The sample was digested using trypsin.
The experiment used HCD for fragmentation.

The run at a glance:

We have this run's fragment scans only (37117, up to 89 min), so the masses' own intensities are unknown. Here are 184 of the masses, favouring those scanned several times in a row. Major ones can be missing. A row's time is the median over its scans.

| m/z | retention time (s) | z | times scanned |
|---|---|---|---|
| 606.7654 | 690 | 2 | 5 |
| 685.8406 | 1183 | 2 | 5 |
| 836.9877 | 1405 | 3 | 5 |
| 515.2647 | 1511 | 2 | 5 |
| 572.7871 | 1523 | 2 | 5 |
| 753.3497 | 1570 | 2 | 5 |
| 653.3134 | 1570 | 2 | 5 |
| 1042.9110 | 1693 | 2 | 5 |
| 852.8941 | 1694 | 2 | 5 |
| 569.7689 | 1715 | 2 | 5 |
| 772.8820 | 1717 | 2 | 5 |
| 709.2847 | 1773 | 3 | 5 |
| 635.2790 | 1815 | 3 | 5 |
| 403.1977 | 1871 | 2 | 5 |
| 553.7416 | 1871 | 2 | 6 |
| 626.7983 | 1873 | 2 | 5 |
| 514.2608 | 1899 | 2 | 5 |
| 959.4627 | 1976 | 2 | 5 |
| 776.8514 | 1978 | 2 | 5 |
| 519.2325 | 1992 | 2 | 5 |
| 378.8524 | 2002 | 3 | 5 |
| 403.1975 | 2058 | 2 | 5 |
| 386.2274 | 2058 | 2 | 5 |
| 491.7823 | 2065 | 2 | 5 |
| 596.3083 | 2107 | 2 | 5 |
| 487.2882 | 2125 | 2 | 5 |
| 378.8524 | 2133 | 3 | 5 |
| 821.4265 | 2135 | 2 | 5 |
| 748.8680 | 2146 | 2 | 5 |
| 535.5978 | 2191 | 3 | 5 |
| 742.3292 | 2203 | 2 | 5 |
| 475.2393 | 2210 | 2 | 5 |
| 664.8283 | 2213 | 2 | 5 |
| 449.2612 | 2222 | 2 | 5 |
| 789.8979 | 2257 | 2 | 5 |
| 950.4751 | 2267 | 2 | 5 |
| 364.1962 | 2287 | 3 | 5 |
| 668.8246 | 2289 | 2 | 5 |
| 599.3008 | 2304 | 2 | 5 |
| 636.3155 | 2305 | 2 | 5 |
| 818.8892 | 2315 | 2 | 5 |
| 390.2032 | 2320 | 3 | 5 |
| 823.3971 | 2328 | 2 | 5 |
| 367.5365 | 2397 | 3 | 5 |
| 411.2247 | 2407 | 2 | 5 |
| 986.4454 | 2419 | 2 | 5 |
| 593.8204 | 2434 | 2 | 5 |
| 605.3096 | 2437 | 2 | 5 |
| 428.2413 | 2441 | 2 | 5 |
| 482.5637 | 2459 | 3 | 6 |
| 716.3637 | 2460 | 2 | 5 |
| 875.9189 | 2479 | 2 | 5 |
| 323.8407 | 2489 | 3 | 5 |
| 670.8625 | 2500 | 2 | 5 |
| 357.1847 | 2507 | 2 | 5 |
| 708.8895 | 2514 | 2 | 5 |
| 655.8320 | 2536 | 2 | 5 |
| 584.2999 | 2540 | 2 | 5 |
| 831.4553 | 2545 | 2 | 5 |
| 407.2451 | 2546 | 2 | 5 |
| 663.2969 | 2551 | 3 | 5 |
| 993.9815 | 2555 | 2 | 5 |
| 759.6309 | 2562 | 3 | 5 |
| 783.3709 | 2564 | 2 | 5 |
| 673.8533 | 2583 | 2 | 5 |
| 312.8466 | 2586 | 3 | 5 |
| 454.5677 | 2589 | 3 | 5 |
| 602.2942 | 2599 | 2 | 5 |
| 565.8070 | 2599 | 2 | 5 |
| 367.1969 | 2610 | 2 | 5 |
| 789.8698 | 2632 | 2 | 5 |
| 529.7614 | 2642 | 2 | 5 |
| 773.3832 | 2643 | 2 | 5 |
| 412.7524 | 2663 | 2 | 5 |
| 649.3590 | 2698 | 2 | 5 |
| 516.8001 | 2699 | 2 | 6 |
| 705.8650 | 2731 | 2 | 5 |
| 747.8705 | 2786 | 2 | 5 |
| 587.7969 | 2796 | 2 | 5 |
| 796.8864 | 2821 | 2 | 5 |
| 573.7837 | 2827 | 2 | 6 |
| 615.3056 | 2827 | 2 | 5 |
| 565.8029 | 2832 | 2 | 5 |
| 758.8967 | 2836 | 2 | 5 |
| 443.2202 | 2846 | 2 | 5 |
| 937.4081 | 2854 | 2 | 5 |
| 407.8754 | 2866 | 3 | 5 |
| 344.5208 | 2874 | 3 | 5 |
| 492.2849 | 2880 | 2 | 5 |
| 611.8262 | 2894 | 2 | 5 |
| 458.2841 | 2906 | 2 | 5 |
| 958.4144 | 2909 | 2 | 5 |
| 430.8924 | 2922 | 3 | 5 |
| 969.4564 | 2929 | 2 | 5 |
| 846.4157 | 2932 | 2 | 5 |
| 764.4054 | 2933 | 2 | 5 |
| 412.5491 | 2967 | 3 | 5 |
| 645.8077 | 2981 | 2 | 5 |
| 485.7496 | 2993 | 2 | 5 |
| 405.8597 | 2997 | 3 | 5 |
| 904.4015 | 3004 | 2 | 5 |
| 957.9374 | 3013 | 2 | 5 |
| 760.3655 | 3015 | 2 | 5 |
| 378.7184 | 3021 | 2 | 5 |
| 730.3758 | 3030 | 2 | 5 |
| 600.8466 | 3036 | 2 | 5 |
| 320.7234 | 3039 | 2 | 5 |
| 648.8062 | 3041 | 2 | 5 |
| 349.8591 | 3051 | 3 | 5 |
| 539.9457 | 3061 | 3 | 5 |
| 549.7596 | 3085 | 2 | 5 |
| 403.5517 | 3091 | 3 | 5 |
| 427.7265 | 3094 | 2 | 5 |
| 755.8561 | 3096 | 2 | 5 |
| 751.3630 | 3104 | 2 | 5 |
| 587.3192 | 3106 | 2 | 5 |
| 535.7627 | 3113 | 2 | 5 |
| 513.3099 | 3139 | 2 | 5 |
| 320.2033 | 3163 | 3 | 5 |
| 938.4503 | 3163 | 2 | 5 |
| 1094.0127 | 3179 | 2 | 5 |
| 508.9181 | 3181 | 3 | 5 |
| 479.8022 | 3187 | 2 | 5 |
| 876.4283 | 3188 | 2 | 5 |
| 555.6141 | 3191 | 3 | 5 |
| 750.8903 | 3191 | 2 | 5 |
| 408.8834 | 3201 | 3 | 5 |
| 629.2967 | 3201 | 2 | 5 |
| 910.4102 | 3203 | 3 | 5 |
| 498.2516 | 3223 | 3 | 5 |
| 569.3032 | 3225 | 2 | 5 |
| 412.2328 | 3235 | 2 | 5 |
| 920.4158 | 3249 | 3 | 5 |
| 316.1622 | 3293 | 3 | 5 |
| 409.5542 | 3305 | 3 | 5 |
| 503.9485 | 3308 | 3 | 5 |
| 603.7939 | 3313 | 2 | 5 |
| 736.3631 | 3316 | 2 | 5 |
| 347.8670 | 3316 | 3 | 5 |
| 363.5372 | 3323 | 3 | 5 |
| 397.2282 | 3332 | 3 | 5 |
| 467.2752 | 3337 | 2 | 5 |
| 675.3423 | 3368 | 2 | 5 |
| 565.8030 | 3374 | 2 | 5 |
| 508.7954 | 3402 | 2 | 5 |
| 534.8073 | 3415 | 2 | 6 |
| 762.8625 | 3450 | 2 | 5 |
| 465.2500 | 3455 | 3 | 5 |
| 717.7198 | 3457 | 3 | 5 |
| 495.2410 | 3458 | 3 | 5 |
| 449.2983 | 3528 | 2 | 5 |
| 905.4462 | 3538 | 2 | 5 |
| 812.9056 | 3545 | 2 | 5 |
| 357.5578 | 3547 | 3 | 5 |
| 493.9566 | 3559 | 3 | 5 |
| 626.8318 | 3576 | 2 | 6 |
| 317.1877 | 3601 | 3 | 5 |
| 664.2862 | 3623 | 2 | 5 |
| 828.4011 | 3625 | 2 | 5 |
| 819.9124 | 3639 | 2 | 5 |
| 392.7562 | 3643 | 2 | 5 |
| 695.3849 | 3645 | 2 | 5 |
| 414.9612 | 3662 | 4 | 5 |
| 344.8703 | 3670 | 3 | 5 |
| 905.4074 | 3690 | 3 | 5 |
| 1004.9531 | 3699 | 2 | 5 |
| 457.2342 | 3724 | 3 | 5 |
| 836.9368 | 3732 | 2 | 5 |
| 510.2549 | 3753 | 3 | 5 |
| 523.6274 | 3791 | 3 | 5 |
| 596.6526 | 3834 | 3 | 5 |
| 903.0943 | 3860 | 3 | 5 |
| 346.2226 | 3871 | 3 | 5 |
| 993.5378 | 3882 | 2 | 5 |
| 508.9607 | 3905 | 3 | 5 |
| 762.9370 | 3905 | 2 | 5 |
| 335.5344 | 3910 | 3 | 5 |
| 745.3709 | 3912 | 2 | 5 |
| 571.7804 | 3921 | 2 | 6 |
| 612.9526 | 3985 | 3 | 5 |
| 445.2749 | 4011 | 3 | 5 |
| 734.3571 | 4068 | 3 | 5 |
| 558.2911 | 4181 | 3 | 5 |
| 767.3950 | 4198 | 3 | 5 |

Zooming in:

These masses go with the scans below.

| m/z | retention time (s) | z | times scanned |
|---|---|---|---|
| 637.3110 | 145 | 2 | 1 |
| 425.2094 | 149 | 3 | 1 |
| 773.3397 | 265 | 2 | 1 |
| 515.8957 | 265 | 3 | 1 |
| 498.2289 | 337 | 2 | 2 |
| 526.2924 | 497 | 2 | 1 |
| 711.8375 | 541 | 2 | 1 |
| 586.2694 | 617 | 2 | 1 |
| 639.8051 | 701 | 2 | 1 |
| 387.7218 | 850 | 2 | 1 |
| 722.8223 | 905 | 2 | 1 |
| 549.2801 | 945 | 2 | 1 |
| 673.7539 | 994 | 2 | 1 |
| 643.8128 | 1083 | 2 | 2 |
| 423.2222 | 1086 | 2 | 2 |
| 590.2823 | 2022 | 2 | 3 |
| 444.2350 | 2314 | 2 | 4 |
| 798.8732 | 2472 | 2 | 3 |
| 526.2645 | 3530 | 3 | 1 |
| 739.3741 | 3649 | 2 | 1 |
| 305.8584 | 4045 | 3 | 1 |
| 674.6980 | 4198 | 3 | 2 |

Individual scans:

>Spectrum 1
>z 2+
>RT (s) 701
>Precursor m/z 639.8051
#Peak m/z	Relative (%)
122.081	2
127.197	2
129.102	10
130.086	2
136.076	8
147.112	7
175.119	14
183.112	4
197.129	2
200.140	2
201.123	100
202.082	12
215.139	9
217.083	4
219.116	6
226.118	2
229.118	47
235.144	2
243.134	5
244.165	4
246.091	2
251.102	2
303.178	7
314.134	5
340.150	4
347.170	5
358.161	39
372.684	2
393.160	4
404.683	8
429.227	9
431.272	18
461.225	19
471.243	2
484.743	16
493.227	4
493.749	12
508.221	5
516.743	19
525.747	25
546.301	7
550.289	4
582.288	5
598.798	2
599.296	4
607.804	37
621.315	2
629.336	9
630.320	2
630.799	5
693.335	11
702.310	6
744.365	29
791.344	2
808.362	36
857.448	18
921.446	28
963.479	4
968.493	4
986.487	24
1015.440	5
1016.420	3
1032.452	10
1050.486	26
Ion assignments: y1 (175.119) | y2 (303.178) | y3 (431.272) | y4 (546.301) | y5 (693.335) | y5++ (347.170) | y6 (808.362) | y6++ (404.683) | y7 (921.446) | y7++ (461.225) | y8 (1050.486) | y8++ (525.747) | y9++ (582.288) | b2 (229.118) | b3 (358.161) | b4 (471.243) | y5-CH4SO (629.336) | y6-CH4SO (744.365) | y6-CH4SO++ (372.684) | y7-CH4SO (857.448) | y7-CH4SO++ (429.227) | y8-CH4SO (986.487) | y8-CH4SO++ (493.749) | y8-H2O++ (516.743) | y9-CH4SO++ (550.289) | b3-H2O (340.150) | a2 (201.123) | prec-CH4SO++ (607.804) | prec-H2O++ (630.799) | IE-CO internal (215.139) | IE internal (243.134)
Candidates, best first:
- DIEIDM[Oxidation]DKQR (high, 99%)

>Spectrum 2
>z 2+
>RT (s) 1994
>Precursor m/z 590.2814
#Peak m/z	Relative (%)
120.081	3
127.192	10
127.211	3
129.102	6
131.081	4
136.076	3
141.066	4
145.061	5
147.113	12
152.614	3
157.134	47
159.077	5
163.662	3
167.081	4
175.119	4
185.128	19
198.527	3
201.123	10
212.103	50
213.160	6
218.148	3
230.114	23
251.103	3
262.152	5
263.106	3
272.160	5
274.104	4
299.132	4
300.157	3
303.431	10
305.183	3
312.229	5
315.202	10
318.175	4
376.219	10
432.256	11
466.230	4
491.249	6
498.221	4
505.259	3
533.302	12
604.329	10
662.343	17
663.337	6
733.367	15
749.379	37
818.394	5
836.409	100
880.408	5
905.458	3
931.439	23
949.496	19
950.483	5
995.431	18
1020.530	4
Ion assignments: y1 (147.113) | y2 (218.148) | y3 (305.183) | y4 (376.219) | y5 (505.259) | y8 (880.408) | y9 (995.431) | y9++ (498.221) | b2 (185.128) | b3 (300.157) | y1-H2O (129.102) | y2-NH3 (201.123) | y9-CH4SO (931.439) | a2 (157.134) | a3 (272.160) | ASA-H2O internal (212.103) | ASA internal (230.114)
Candidates, best first:
- AIDLM[Oxidation]DEASAK (fairly high, 95%)

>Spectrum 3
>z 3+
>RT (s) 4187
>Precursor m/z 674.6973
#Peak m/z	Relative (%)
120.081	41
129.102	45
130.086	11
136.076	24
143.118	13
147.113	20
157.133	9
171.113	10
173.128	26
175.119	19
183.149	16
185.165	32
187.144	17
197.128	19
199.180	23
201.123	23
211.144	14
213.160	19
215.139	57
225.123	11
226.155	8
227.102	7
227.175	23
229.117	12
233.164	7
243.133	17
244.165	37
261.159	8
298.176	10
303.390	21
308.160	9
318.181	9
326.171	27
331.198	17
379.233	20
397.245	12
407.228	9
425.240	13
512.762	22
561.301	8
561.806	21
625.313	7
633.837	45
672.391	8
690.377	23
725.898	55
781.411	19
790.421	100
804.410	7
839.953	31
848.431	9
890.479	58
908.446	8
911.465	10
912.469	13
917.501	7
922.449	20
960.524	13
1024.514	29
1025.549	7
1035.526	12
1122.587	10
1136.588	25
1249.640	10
Ion assignments: y1 (147.113) | y2 (244.165) | y3 (331.198) | y6 (672.391) | y11++ (633.837) | y12++ (690.377) | y13++ (725.898) | y14++ (790.421) | y15++ (839.953) | y16++ (890.479) | b2 (243.133) | y1-H2O (129.102) | y1-NH3 (130.086) | y2-H2O (226.155) | y11-NH3 (1249.640) | y14-H2O++ (781.411) | b2-H2O (225.123) | b3-H2O (326.171) | b4-H2O (425.240) | b6-H2O (625.313) | a2 (215.139) | TV-CO internal (173.128) | IP-CO internal (183.149) | LL-CO internal (199.180) | TV internal (201.123) | IP internal (211.144) | PE internal (227.102) | LL internal (227.175) | VE internal (229.117)
Candidates, best first:
- ELTVEAIPRPEDLLDSPK (high, 99%)

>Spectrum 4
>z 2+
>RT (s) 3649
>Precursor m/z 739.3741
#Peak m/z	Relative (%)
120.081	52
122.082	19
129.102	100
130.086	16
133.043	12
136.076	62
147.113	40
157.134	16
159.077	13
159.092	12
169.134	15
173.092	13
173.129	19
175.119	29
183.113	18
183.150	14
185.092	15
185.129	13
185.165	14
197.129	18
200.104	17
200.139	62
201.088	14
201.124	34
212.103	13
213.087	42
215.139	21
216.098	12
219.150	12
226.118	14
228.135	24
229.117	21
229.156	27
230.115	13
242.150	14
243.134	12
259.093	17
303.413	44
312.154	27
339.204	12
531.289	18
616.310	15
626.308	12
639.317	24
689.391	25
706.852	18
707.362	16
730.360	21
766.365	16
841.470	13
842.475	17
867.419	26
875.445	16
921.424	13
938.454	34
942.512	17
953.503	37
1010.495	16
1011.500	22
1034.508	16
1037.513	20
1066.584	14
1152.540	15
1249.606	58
Ion assignments: y1 (175.119) | y6 (766.365) | y7 (867.419) | y8 (938.454) | y9 (1037.513) | y10 (1152.540) | y11 (1249.606) | b2 (228.135) | y8-NH3 (921.424) | y11-H2O++ (616.310) | a2 (200.139) | prec-NH3++ (730.360) | PDV internal (312.154) | immonium F (120.081)
Candidates, best first:
- NIPDVATFQMNAR as its M+1 isotope (high, 99%)

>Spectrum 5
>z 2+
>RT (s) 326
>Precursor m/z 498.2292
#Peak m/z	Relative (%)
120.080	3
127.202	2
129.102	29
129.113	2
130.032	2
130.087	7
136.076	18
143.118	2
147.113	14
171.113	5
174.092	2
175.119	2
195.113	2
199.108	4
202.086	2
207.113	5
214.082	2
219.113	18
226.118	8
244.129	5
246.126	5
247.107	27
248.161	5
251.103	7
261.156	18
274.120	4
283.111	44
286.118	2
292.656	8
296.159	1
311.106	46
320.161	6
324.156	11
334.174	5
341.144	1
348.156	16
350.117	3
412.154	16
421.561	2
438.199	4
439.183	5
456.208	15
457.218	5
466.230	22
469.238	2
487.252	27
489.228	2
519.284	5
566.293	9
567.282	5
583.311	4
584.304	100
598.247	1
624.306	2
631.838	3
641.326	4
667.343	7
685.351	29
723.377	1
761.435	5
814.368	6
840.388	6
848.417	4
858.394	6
Ion assignments: y1 (147.113) | y2 (261.156) | y4 (487.252) | y4++ (244.129) | y5 (584.304) | y5++ (292.656) | y6 (685.351) | y7 (848.417) | b2 (311.106) | b3 (412.154) | y1-H2O (129.102) | y1-NH3 (130.087) | y4-H2O (469.238) | y5-H2O (566.293) | y5-NH3 (567.282) | y6-H2O (667.343) | y6-H2O++ (334.174) | b2-CH4SO (247.107) | b3-CH4SO (348.156) | a2 (283.111) | prec-CH4SO++ (466.230) | prec-H2O++ (489.228) | TP-CO internal (171.113) | PP internal (195.113) | TP internal (199.108) | TPP internal (296.159) | PPE internal (324.156) | PEN internal (341.144) | PPEN internal (438.199) | immonium Y (136.076)
Candidates, best first:
- M[Oxidation]YTPPENK (high, 99%)

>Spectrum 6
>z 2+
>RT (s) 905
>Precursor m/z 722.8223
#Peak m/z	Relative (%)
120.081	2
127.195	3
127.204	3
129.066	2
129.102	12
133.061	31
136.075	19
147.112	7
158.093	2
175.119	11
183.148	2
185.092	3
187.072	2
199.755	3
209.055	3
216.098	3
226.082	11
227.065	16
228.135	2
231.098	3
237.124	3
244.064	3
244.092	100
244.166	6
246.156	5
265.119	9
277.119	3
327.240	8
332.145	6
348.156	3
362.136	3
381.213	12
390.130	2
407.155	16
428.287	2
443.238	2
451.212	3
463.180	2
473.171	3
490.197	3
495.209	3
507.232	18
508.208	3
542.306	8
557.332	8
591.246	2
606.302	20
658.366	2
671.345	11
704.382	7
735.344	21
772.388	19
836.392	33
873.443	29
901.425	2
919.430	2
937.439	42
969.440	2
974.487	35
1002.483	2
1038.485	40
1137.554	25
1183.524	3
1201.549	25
Ion assignments: y1 (175.119) | y2 (246.156) | y4 (507.232) | y5 (606.302) | y6 (735.344) | y7 (836.392) | y8 (937.439) | y9 (1038.485) | y10 (1201.549) | b2 (244.092) | b3 (407.155) | b4 (508.208) | y1-NH3 (158.093) | y4-CH4SO (443.238) | y5-CH4SO (542.306) | y6-CH4SO (671.345) | y8-CH4SO (873.443) | y8-H2O (919.430) | y9-CH4SO (974.487) | y10-CH4SO (1137.554) | b2-H2O (226.082) | b2-NH3 (227.065) | b3-NH3 (390.130) | b4-H2O (490.197) | a2 (216.098) | TE internal (231.098) | YT-CO internal (237.124) | YT internal (265.119) | TTE internal (332.145) | immonium Y (136.075)
Candidates, best first:
- DQYTTTEVNM[Oxidation]AR (high, 99%)

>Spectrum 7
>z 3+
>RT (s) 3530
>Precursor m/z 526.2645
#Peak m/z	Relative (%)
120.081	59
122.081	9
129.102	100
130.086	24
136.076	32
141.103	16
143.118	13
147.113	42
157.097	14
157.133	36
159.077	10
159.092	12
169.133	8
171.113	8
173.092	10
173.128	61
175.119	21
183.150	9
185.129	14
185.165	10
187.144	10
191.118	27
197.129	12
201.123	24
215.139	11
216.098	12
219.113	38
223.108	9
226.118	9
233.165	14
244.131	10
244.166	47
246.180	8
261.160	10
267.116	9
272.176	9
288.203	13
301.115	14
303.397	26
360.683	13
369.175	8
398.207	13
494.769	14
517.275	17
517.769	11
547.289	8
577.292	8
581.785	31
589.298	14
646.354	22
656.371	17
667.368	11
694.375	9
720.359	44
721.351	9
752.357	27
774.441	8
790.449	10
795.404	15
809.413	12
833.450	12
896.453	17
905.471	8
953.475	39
Ion assignments: nothing assigned
Candidates, best first: none found

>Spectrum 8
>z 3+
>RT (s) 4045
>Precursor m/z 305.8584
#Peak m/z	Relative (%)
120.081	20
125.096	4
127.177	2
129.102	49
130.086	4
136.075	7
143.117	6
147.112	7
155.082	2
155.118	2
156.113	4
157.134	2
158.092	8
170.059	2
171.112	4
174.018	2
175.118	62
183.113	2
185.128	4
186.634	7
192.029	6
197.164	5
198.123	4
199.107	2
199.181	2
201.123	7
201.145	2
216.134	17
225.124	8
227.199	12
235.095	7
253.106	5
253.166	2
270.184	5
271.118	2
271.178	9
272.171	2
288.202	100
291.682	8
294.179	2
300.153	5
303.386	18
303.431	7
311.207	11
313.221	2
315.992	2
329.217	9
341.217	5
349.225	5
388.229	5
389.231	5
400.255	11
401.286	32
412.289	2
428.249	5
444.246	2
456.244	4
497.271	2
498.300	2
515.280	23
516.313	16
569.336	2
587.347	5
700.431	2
Ion assignments: y1 (175.118) | y2 (288.202) | y3 (401.286) | y3++ (201.145) | y4 (516.313) | y5 (587.347) | y5++ (294.179) | y6 (700.431) | b2 (216.134) | b3 (329.217) | b4 (400.255) | b5 (515.280) | y1-NH3 (158.092) | y2-NH3 (271.178) | y4-H2O (498.300) | y5-H2O (569.336) | b2-H2O (198.123) | b2-NH3 (199.107) | b3-H2O (311.207) | b5-H2O (497.271) | LA-CO internal (157.134) | LA internal (185.128) | LAD internal (300.153) | KLA internal (313.221) | KLAD internal (428.249)
Candidates, best first:
- SKLADLLR (high, 98%)

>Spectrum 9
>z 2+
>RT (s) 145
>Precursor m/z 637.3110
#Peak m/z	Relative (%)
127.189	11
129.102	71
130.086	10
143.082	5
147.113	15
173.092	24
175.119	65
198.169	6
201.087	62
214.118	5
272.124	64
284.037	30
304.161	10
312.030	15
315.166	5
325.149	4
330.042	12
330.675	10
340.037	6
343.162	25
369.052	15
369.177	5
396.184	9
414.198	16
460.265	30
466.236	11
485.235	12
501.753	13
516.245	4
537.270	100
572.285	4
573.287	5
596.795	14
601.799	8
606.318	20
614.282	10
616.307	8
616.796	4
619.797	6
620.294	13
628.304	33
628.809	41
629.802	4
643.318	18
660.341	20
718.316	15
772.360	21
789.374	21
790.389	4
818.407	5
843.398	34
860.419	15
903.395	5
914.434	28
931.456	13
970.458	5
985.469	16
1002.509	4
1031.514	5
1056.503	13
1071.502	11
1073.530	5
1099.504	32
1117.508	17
Ion assignments: y1 (175.119) | y2 (304.161) | y3 (460.265) | y5 (660.341) | y6 (789.374) | y7 (860.419) | y8 (931.456) | y8++ (466.236) | y9 (1002.509) | y9++ (501.753) | y10 (1073.530) | y10++ (537.270) | y11++ (601.799) | b2 (201.087) | b3 (272.124) | b4 (343.162) | b5 (414.198) | b6 (485.235) | b7 (614.282) | b10 (970.458) | b11 (1099.504) | y4-NH3 (572.285) | y5-NH3 (643.318) | y6-NH3 (772.360) | y7-NH3 (843.398) | y8-NH3 (914.434) | y9-NH3 (985.469) | y10-NH3 (1056.503) | b4-H2O (325.149) | b5-H2O (396.184) | a2 (173.092) | a4 (315.166) | a11 (1071.502) | prec-H2O++ (628.304) | AA internal (143.082) | AAA internal (214.118) | prec-H2O++ 13C (628.809)
Candidates, best first:
- AEAAAAEAERER (high, 99%)

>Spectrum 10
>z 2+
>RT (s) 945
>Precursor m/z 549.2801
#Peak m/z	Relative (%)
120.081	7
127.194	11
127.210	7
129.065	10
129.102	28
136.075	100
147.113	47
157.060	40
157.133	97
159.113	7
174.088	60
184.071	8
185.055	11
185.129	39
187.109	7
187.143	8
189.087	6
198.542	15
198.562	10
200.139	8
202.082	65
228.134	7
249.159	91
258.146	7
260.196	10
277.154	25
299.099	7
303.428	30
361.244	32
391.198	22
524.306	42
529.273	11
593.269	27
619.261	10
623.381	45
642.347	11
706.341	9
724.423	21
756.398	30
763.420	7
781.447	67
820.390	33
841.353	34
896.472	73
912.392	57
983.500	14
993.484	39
Ion assignments: y1 (147.113) | y2 (260.196) | y3 (361.244) | y4 (524.306) | y5 (623.381) | y6 (724.423) | y7 (781.447) | y8 (896.472) | y9 (983.500) | b2 (202.082) | y1-H2O (129.102) | b2-H2O (184.071) | b2-NH3 (185.055) | b3-H2O (299.099) | a2 (174.088) | GTV internal (258.146) | immonium Y (136.075)
Candidates, best first:
- NSDGTVYTIK (high, 99%)

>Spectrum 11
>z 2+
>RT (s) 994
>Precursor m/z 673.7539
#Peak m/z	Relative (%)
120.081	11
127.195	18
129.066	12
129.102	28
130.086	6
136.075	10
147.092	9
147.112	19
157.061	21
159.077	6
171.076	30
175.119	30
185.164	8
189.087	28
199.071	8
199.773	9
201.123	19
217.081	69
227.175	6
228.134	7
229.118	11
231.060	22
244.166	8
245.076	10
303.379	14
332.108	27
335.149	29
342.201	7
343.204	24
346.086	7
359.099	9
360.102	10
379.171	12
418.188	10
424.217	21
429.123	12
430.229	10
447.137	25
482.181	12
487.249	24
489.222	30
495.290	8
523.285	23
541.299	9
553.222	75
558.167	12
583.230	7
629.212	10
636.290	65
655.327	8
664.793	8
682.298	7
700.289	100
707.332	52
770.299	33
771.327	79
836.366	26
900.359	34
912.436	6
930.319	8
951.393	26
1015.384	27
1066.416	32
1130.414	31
Ion assignments: y1 (175.119) | y2 (335.149) | y3 (482.181) | y4 (553.222) | y5 (700.289) | y6 (771.327) | y7 (900.359) | y8 (1015.384) | y9 (1130.414) | b2 (217.081) | b3 (332.108) | b4 (447.137) | y3-CH4SO (418.188) | y4-CH4SO (489.222) | y5-CH4SO (636.290) | y6-CH4SO (707.332) | y7-CH4SO (836.366) | y8-CH4SO (951.393) | y9-CH4SO (1066.416) | b2-H2O (199.071) | b4-H2O (429.123) | b5-H2O (558.167) | a2 (189.087) | DD internal (231.060) | DE internal (245.076) | DDD internal (346.086) | DDE internal (360.102) | immonium F (120.081)
Candidates, best first:
- TDDDEAFAM[Oxidation]C[Carbamidomethyl]R (high, 99%)

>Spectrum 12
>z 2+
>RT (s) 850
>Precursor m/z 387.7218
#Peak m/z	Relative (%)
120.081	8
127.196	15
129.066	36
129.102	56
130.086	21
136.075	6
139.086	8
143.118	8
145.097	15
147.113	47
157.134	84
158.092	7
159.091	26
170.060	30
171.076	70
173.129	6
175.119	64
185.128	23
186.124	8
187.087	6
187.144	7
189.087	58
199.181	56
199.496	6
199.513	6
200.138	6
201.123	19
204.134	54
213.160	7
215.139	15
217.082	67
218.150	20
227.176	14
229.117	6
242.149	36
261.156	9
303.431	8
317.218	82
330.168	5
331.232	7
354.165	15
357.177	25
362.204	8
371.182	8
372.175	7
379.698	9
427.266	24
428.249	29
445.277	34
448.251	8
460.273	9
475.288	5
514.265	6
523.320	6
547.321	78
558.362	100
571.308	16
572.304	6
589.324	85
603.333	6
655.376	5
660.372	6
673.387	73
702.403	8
Ion assignments: y1 (147.113) | y2 (218.150) | y3 (331.232) | y4 (460.273) | y5 (589.324) | y6 (702.403) | b2 (185.128) | y1-H2O (129.102) | y1-NH3 (130.086) | y2-H2O (200.138) | y2-NH3 (201.123) | y5-H2O (571.308) | a2 (157.134) | LEE-H2O internal (354.165) | LEE internal (372.175)
Candidates, best first:
- ALEELAK as its M+1 isotope (fairly high, 90%)

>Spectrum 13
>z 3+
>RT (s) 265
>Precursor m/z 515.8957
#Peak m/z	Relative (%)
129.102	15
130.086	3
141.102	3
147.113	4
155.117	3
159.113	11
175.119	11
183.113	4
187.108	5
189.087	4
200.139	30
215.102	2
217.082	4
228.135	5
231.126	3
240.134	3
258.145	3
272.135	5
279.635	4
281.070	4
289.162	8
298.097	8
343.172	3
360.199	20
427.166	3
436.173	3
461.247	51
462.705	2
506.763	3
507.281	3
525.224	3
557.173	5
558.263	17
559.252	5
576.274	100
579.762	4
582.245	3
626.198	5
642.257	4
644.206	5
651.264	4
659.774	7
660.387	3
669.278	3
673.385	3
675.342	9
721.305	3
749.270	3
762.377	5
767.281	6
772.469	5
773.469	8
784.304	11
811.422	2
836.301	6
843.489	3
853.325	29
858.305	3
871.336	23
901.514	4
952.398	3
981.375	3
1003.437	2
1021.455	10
Ion assignments: y1 (175.119) | y2 (289.162) | y3 (360.199) | y4 (461.247) | y4++ (231.126) | y5 (576.274) | y6 (675.342) | y7 (762.377) | y10 (1021.455) | y11++ (579.762) | y12++ (659.774) | b2 (228.135) | b4 (525.224) | b5 (582.245) | b6 (669.278) | b7 (784.304) | b8 (871.336) | b8++ (436.173) | y2-NH3 (272.135) | y3-NH3 (343.172) | y5-H2O (558.263) | y5-NH3 (559.252) | y5-H2O++ (279.635) | y10-H2O (1003.437) | b6-H2O (651.264) | b7-NH3 (767.281) | b8-H2O (853.325) | b8-H2O++ (427.166) | b9-H2O (952.398) | a2 (200.139) | SV-CO internal (159.113) | SV internal (187.108) | DT-CO internal (189.087) | VD internal (215.102) | DT internal (217.082) | C[Carbamidomethyl]H internal (298.097)
Candidates, best first:
- NIC[Carbamidomethyl]HGSDSVDTANR (high, 99%)

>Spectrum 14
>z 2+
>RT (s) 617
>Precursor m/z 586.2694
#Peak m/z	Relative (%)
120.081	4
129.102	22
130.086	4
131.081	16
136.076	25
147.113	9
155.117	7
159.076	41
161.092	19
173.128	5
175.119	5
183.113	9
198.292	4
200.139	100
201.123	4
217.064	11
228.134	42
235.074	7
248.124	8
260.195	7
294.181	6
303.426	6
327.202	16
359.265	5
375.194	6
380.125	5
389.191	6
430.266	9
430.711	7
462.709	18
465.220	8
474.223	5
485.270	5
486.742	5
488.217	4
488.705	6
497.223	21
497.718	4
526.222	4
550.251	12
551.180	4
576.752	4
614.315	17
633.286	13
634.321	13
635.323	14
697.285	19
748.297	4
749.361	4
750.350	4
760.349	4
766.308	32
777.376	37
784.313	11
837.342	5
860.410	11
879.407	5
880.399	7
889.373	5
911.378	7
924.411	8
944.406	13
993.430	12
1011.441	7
Ion assignments: y2 (161.092) | y3 (248.124) | y8 (944.406) | b2 (228.134) | b4 (485.270) | b5 (614.315) | b6 (777.376) | b6++ (389.191) | b7 (924.411) | b7++ (462.709) | b8 (1011.441) | y8-CH4SO (880.399) | b6-NH3 (760.349) | b7-CH4SO (860.410) | b8-H2O (993.430) | b8-H2O++ (497.223) | a2 (200.139) | SA-CO internal (131.081) | SA internal (159.076) | M[Oxidation]S-H2O internal (217.064) | M[Oxidation]S internal (235.074) | KEEY internal (550.251) | immonium Y (136.076)
Candidates, best first:
- NIKEEYM[Oxidation]SAA (high, 99%)

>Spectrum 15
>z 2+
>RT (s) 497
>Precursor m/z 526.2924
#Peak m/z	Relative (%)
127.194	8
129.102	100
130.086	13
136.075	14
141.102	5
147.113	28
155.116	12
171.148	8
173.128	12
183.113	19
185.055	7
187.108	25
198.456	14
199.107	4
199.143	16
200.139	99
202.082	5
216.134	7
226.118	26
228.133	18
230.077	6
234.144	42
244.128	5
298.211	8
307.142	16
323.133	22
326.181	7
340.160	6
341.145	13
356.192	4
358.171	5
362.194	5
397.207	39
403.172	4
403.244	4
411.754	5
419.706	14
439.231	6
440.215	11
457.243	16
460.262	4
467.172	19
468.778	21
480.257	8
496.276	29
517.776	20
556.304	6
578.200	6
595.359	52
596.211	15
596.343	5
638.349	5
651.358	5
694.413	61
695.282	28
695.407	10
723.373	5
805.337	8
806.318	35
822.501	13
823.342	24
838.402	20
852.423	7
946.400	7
Ion assignments: y1 (147.113) | y2 (234.144) | y3 (397.207) | y4 (496.276) | y6 (694.413) | y7 (822.501) | y7++ (411.754) | y8++ (468.778) | b2 (230.077) | b3 (358.171) | b4 (457.243) | b5 (556.304) | y1-H2O (129.102) | y1-NH3 (130.086) | y2-H2O (216.134) | y7-NH3++ (403.244) | y8-NH3++ (460.262) | b3-H2O (340.160) | b3-NH3 (341.145) | b4-H2O (439.231) | b4-NH3 (440.215) | b6-NH3 (638.349) | a2 (202.082) | prec-NH3++ (517.776) | VVV internal (298.211) | immonium Y (136.075)
Candidates, best first:
- DNKVVVYSK (high, 99%)

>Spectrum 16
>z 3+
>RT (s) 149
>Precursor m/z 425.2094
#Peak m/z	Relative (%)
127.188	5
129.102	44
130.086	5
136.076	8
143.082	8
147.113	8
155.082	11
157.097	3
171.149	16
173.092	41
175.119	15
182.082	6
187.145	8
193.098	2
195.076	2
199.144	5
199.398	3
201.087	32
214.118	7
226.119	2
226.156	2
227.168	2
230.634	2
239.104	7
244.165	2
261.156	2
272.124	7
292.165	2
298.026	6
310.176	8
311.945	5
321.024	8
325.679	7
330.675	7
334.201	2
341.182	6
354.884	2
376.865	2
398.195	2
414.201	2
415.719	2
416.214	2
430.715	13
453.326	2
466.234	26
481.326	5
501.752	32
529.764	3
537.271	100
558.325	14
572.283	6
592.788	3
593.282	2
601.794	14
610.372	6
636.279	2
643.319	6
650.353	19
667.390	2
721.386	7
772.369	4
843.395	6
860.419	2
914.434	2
Same neutral mass as scan 9, in a different charge state and at about the same time. Shared peaks include scan 9's b3, b5, y1, y7, y8++, y9++, y10++ and y11++.
Ion assignments: y1 (175.119) | y3++ (230.634) | y5++ (330.675) | y7 (860.419) | y7++ (430.715) | y8++ (466.234) | y9++ (501.752) | y10++ (537.271) | y11++ (601.794) | b2 (201.087) | b3 (272.124) | b5 (414.201) | y4-NH3 (572.283) | y5-NH3 (643.319) | y7-NH3 (843.395) | y8-NH3 (914.434) | y11-H2O++ (592.788) | y11-NH3++ (593.282) | a2 (173.092) | AA internal (143.082) | AAA internal (214.118)
Candidates, best first:
- AEAAAAEAERER (high, 99%)

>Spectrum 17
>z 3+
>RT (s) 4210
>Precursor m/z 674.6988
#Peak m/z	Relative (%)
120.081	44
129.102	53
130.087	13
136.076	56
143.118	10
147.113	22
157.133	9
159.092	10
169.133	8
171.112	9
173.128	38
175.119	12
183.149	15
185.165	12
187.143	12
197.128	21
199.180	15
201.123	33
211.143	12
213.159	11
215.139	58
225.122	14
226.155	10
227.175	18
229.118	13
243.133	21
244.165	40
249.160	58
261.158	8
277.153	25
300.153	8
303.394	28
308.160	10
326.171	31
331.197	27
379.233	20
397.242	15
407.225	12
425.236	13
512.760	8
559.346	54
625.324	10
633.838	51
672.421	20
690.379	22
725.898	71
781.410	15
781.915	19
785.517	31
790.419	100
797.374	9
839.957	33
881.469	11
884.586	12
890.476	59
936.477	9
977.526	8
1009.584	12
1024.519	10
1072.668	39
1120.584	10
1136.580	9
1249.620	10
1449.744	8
The same precursor as scan 3 and at about the same time. The peaks in common include scan 3's y2, y3, y11++, y12++, y13++, y14++, y15++ and y16++.
Ion assignments: y1 (147.113) | y2 (244.165) | y3 (331.197) | y11++ (633.838) | y12++ (690.379) | y13++ (725.898) | y14++ (790.419) | y15++ (839.957) | y16++ (890.476) | b2 (243.133) | y1-H2O (129.102) | y1-NH3 (130.087) | y2-H2O (226.155) | y14-H2O++ (781.410) | y16-H2O++ (881.469) | b2-H2O (225.122) | b3-H2O (326.171) | b4-H2O (425.236) | b6-H2O (625.324) | a2 (215.139) | TV-CO internal (173.128) | IP-CO internal (183.149) | LL-CO internal (199.180) | TV internal (201.123) | IP internal (211.143) | LL internal (227.175) | VE internal (229.118) | VEA internal (300.153) | y14-H2O++ 13C (781.915)
Candidates, best first:
- ELTVEAIPRPEDLLDSPK (high, 99%)

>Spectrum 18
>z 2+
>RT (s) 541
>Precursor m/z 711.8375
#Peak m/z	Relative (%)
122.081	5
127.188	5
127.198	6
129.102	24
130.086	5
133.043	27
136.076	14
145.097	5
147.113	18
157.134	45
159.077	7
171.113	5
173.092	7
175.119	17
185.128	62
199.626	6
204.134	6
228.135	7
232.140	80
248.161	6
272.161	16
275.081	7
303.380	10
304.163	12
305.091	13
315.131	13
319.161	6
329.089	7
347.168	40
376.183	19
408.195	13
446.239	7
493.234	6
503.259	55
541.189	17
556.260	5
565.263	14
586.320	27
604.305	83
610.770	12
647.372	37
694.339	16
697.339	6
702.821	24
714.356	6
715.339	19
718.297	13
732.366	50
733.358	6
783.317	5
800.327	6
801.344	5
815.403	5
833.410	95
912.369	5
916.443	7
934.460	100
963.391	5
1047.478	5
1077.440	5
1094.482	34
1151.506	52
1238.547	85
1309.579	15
Ion assignments: y1 (175.119) | y2 (232.140) | y3 (347.168) | y4 (446.239) | y5 (503.259) | y6 (604.305) | y7 (732.366) | y8 (833.410) | y9 (934.460) | y10 (1094.482) | y11 (1151.506) | y12 (1238.547) | y13 (1309.579) | b2 (185.128) | b3 (272.161) | y7-H2O (714.356) | y7-NH3 (715.339) | y8-H2O (815.403) | y9-H2O (916.443) | y12-H2O++ (610.770) | a2 (157.134) | AS internal (159.077) | SGC[Carbamidomethyl] internal (305.091) | immonium C(cam) (133.043)
Candidates, best first:
- LASGC[Carbamidomethyl]TTQTGVDGR (high, 99%)

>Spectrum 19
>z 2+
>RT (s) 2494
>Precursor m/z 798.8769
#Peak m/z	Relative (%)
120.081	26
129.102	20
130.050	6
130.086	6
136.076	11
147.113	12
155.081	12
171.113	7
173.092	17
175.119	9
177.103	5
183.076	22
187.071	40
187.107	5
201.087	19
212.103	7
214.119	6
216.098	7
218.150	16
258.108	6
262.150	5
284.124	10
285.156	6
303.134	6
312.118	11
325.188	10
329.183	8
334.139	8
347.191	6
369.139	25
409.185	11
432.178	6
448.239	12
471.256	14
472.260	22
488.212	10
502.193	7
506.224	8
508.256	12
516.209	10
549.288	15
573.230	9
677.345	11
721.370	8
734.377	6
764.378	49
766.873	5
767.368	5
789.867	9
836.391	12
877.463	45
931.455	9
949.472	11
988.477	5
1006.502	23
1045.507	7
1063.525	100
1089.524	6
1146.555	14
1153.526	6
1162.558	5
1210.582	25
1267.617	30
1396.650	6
Ion assignments: y1 (147.113) | y2 (218.150) | y3 (347.191) | y4 (448.239) | y5 (549.288) | y6 (677.345) | y7 (764.378) | y8 (877.463) | y9 (1006.502) | y10 (1063.525) | y11 (1210.582) | y12 (1267.617) | y13 (1396.650) | b2 (201.087) | y1-H2O (129.102) | y1-NH3 (130.086) | y3-H2O (329.183) | y10-H2O (1045.507) | b2-H2O (183.076) | b3-H2O (312.118) | b4-H2O (369.139) | b5-H2O (516.209) | b6-H2O (573.230) | a2 (173.092) | prec-H2O++ (789.867) | EG internal (187.071) | SQ internal (216.098) | AEG internal (258.108) | EGF internal (334.139) | immonium F (120.081)
Candidates, best first:
- EAEGFGELSQTTEAK (high, 99%)
Looks chimeric with: IGNTGGM[Oxidation]LDNVVM[Oxidation]SR (2+), giving b2 (171.113) | y1 (175.119) | y2 (262.150) | b3 (285.156) | y3 (409.185) | y4 (508.256) | y6 (721.370) | y7 (836.391) | y8 (949.472) | y10 (1153.526)

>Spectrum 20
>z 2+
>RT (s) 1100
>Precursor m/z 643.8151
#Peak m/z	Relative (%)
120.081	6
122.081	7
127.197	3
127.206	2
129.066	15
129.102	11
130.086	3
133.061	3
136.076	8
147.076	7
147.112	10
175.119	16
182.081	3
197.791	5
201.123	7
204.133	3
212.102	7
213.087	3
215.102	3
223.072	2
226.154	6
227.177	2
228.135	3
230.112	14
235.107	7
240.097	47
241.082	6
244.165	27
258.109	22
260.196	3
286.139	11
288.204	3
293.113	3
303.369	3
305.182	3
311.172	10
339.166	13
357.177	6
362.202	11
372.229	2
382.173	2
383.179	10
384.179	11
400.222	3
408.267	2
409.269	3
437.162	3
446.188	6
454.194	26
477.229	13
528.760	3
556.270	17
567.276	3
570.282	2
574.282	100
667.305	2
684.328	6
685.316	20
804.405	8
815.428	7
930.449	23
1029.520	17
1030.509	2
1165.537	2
Ion assignments: y1 (147.112) | y2 (204.133) | y3 (305.182) | y4 (362.202) | y5 (477.229) | y6 (574.282) | y8 (815.428) | y9 (930.449) | y10 (1029.520) | b2 (258.109) | b3 (357.177) | y1-H2O (129.102) | y1-NH3 (130.086) | y6-H2O (556.270) | y7-H2O (684.328) | y7-NH3 (685.316) | y11-H2O++ (570.282) | b2-H2O (240.097) | b2-NH3 (241.082) | b3-H2O (339.166) | b4-H2O (454.194) | b5-H2O (567.276) | a2 (230.112) | PN[Deamidated] internal (213.087) | VD internal (215.102) | QV internal (228.135)
Candidates, best first:
- EQVDLQPN[Deamidated]GTGK (high, 99%)

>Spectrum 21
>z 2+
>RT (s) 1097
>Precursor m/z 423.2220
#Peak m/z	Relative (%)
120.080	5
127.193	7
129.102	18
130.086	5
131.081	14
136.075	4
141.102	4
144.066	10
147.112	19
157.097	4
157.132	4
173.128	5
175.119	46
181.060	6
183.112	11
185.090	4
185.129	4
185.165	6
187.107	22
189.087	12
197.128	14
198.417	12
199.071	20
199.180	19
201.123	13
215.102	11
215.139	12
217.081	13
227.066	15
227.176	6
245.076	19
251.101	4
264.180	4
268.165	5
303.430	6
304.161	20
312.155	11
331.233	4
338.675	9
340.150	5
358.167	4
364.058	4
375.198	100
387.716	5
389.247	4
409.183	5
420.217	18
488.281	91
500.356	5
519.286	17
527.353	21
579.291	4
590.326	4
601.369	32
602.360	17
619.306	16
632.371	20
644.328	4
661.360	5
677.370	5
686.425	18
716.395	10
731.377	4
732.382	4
Ion assignments: y1 (175.119) | y2 (304.161) | y3 (375.198) | y4 (488.281) | y5 (601.369) | y6 (716.395) | b2 (245.076) | b2-H2O (227.066) | b3-H2O (340.150) | a2 (217.081) | LA-CO internal (157.132) | LA internal (185.129) | IL-CO internal (199.180) | IL internal (227.176)
Candidates, best first:
- EDILAER (fairly high, 95%)

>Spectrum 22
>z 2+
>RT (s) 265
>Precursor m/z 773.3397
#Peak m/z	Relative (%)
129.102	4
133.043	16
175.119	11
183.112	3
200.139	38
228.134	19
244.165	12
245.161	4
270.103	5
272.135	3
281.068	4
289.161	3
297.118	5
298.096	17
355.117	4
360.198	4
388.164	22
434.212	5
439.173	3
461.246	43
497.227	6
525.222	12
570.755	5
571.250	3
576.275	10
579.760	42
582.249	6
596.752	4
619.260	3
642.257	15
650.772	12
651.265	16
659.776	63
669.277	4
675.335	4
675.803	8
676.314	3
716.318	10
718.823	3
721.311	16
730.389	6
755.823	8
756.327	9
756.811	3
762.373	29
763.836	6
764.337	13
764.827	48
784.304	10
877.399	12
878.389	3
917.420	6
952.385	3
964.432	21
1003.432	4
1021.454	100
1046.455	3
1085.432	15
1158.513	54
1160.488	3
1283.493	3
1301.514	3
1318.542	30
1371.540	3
The same neutral mass as scan 13, in a different charge state and at about the same time. The peaks in common include scan 13's y3, y4, y5, y6, y7, y10, y11++ and y12++.
Ion assignments: y1 (175.119) | y2 (289.161) | y3 (360.198) | y4 (461.246) | y5 (576.275) | y6 (675.335) | y7 (762.373) | y8 (877.399) | y9 (964.432) | y10 (1021.454) | y11 (1158.513) | y11++ (579.760) | y12 (1318.542) | y12++ (659.776) | y13++ (716.318) | b2 (228.134) | b3 (388.164) | b4 (525.222) | b5 (582.249) | b6 (669.277) | b7 (784.304) | b10 (1085.432) | y2-NH3 (272.135) | y11-H2O++ (570.755) | y11-NH3++ (571.250) | y12-NH3 (1301.514) | y12-H2O++ (650.772) | b6-H2O (651.265) | b9-H2O (952.385) | a2 (200.139) | a4 (497.227) | prec-H2O++ (764.337) | prec-NH3++ (764.827) | C[Carbamidomethyl]H-CO internal (270.103) | C[Carbamidomethyl]H internal (298.096) | C[Carbamidomethyl]HG internal (355.117) | immonium C(cam) (133.043)
Candidates, best first:
- NIC[Carbamidomethyl]HGSDSVDTANR (high, 99%)

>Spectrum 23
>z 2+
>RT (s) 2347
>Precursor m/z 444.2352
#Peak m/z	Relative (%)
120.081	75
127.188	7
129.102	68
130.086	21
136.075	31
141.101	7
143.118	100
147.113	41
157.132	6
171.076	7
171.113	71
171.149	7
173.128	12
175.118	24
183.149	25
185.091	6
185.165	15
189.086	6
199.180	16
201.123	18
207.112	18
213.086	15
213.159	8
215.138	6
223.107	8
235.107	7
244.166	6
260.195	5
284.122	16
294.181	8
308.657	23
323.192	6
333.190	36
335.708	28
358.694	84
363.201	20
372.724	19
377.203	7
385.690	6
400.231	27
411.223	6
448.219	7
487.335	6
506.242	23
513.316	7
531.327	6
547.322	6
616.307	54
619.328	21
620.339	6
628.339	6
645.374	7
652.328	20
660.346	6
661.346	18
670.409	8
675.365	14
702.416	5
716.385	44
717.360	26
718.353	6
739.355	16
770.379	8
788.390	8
Ion assignments: y1 (147.113) | y2 (333.190) | y3 (448.219) | y5 (616.307) | y5++ (308.657) | y6 (717.360) | y7 (788.390) | b2 (171.113) | y1-H2O (129.102) | y1-NH3 (130.086) | y7-H2O (770.379) | y7-H2O++ (385.690) | a2 (143.118) | a3 (244.166) | PAD internal (284.122)
Candidates, best first:
- VATPADWK (high, 99%)

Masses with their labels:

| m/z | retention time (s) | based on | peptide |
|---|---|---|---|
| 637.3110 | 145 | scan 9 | AEAAAAEAERER |
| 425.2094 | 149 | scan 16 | AEAAAAEAERER |
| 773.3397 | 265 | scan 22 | NIC[Carbamidomethyl]HGSDSVDTANR |
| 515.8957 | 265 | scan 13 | NIC[Carbamidomethyl]HGSDSVDTANR |
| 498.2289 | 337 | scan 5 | M[Oxidation]YTPPENK |
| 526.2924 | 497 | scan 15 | DNKVVVYSK |
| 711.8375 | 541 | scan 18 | LASGC[Carbamidomethyl]TTQTGVDGR |
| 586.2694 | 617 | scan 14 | NIKEEYM[Oxidation]SAA |
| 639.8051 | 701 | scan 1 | DIEIDM[Oxidation]DKQR |
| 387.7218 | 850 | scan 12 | ALEELAK as its M+1 isotope |
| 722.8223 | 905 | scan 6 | DQYTTTEVNM[Oxidation]AR |
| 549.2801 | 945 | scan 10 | NSDGTVYTIK |
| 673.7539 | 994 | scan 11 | TDDDEAFAM[Oxidation]C[Carbamidomethyl]R |
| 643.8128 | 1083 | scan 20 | EQVDLQPN[Deamidated]GTGK |
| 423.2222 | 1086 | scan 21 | EDILAER |
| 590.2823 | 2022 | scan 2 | AIDLM[Oxidation]DEASAK |
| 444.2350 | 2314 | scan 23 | VATPADWK |
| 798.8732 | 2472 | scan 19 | EAEGFGELSQTTEAK |
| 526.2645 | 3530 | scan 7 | not assigned |
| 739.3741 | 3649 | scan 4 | NIPDVATFQMNAR as its M+1 isotope |
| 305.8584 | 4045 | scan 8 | SKLADLLR |
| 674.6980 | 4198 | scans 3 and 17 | ELTVEAIPRPEDLLDSPK |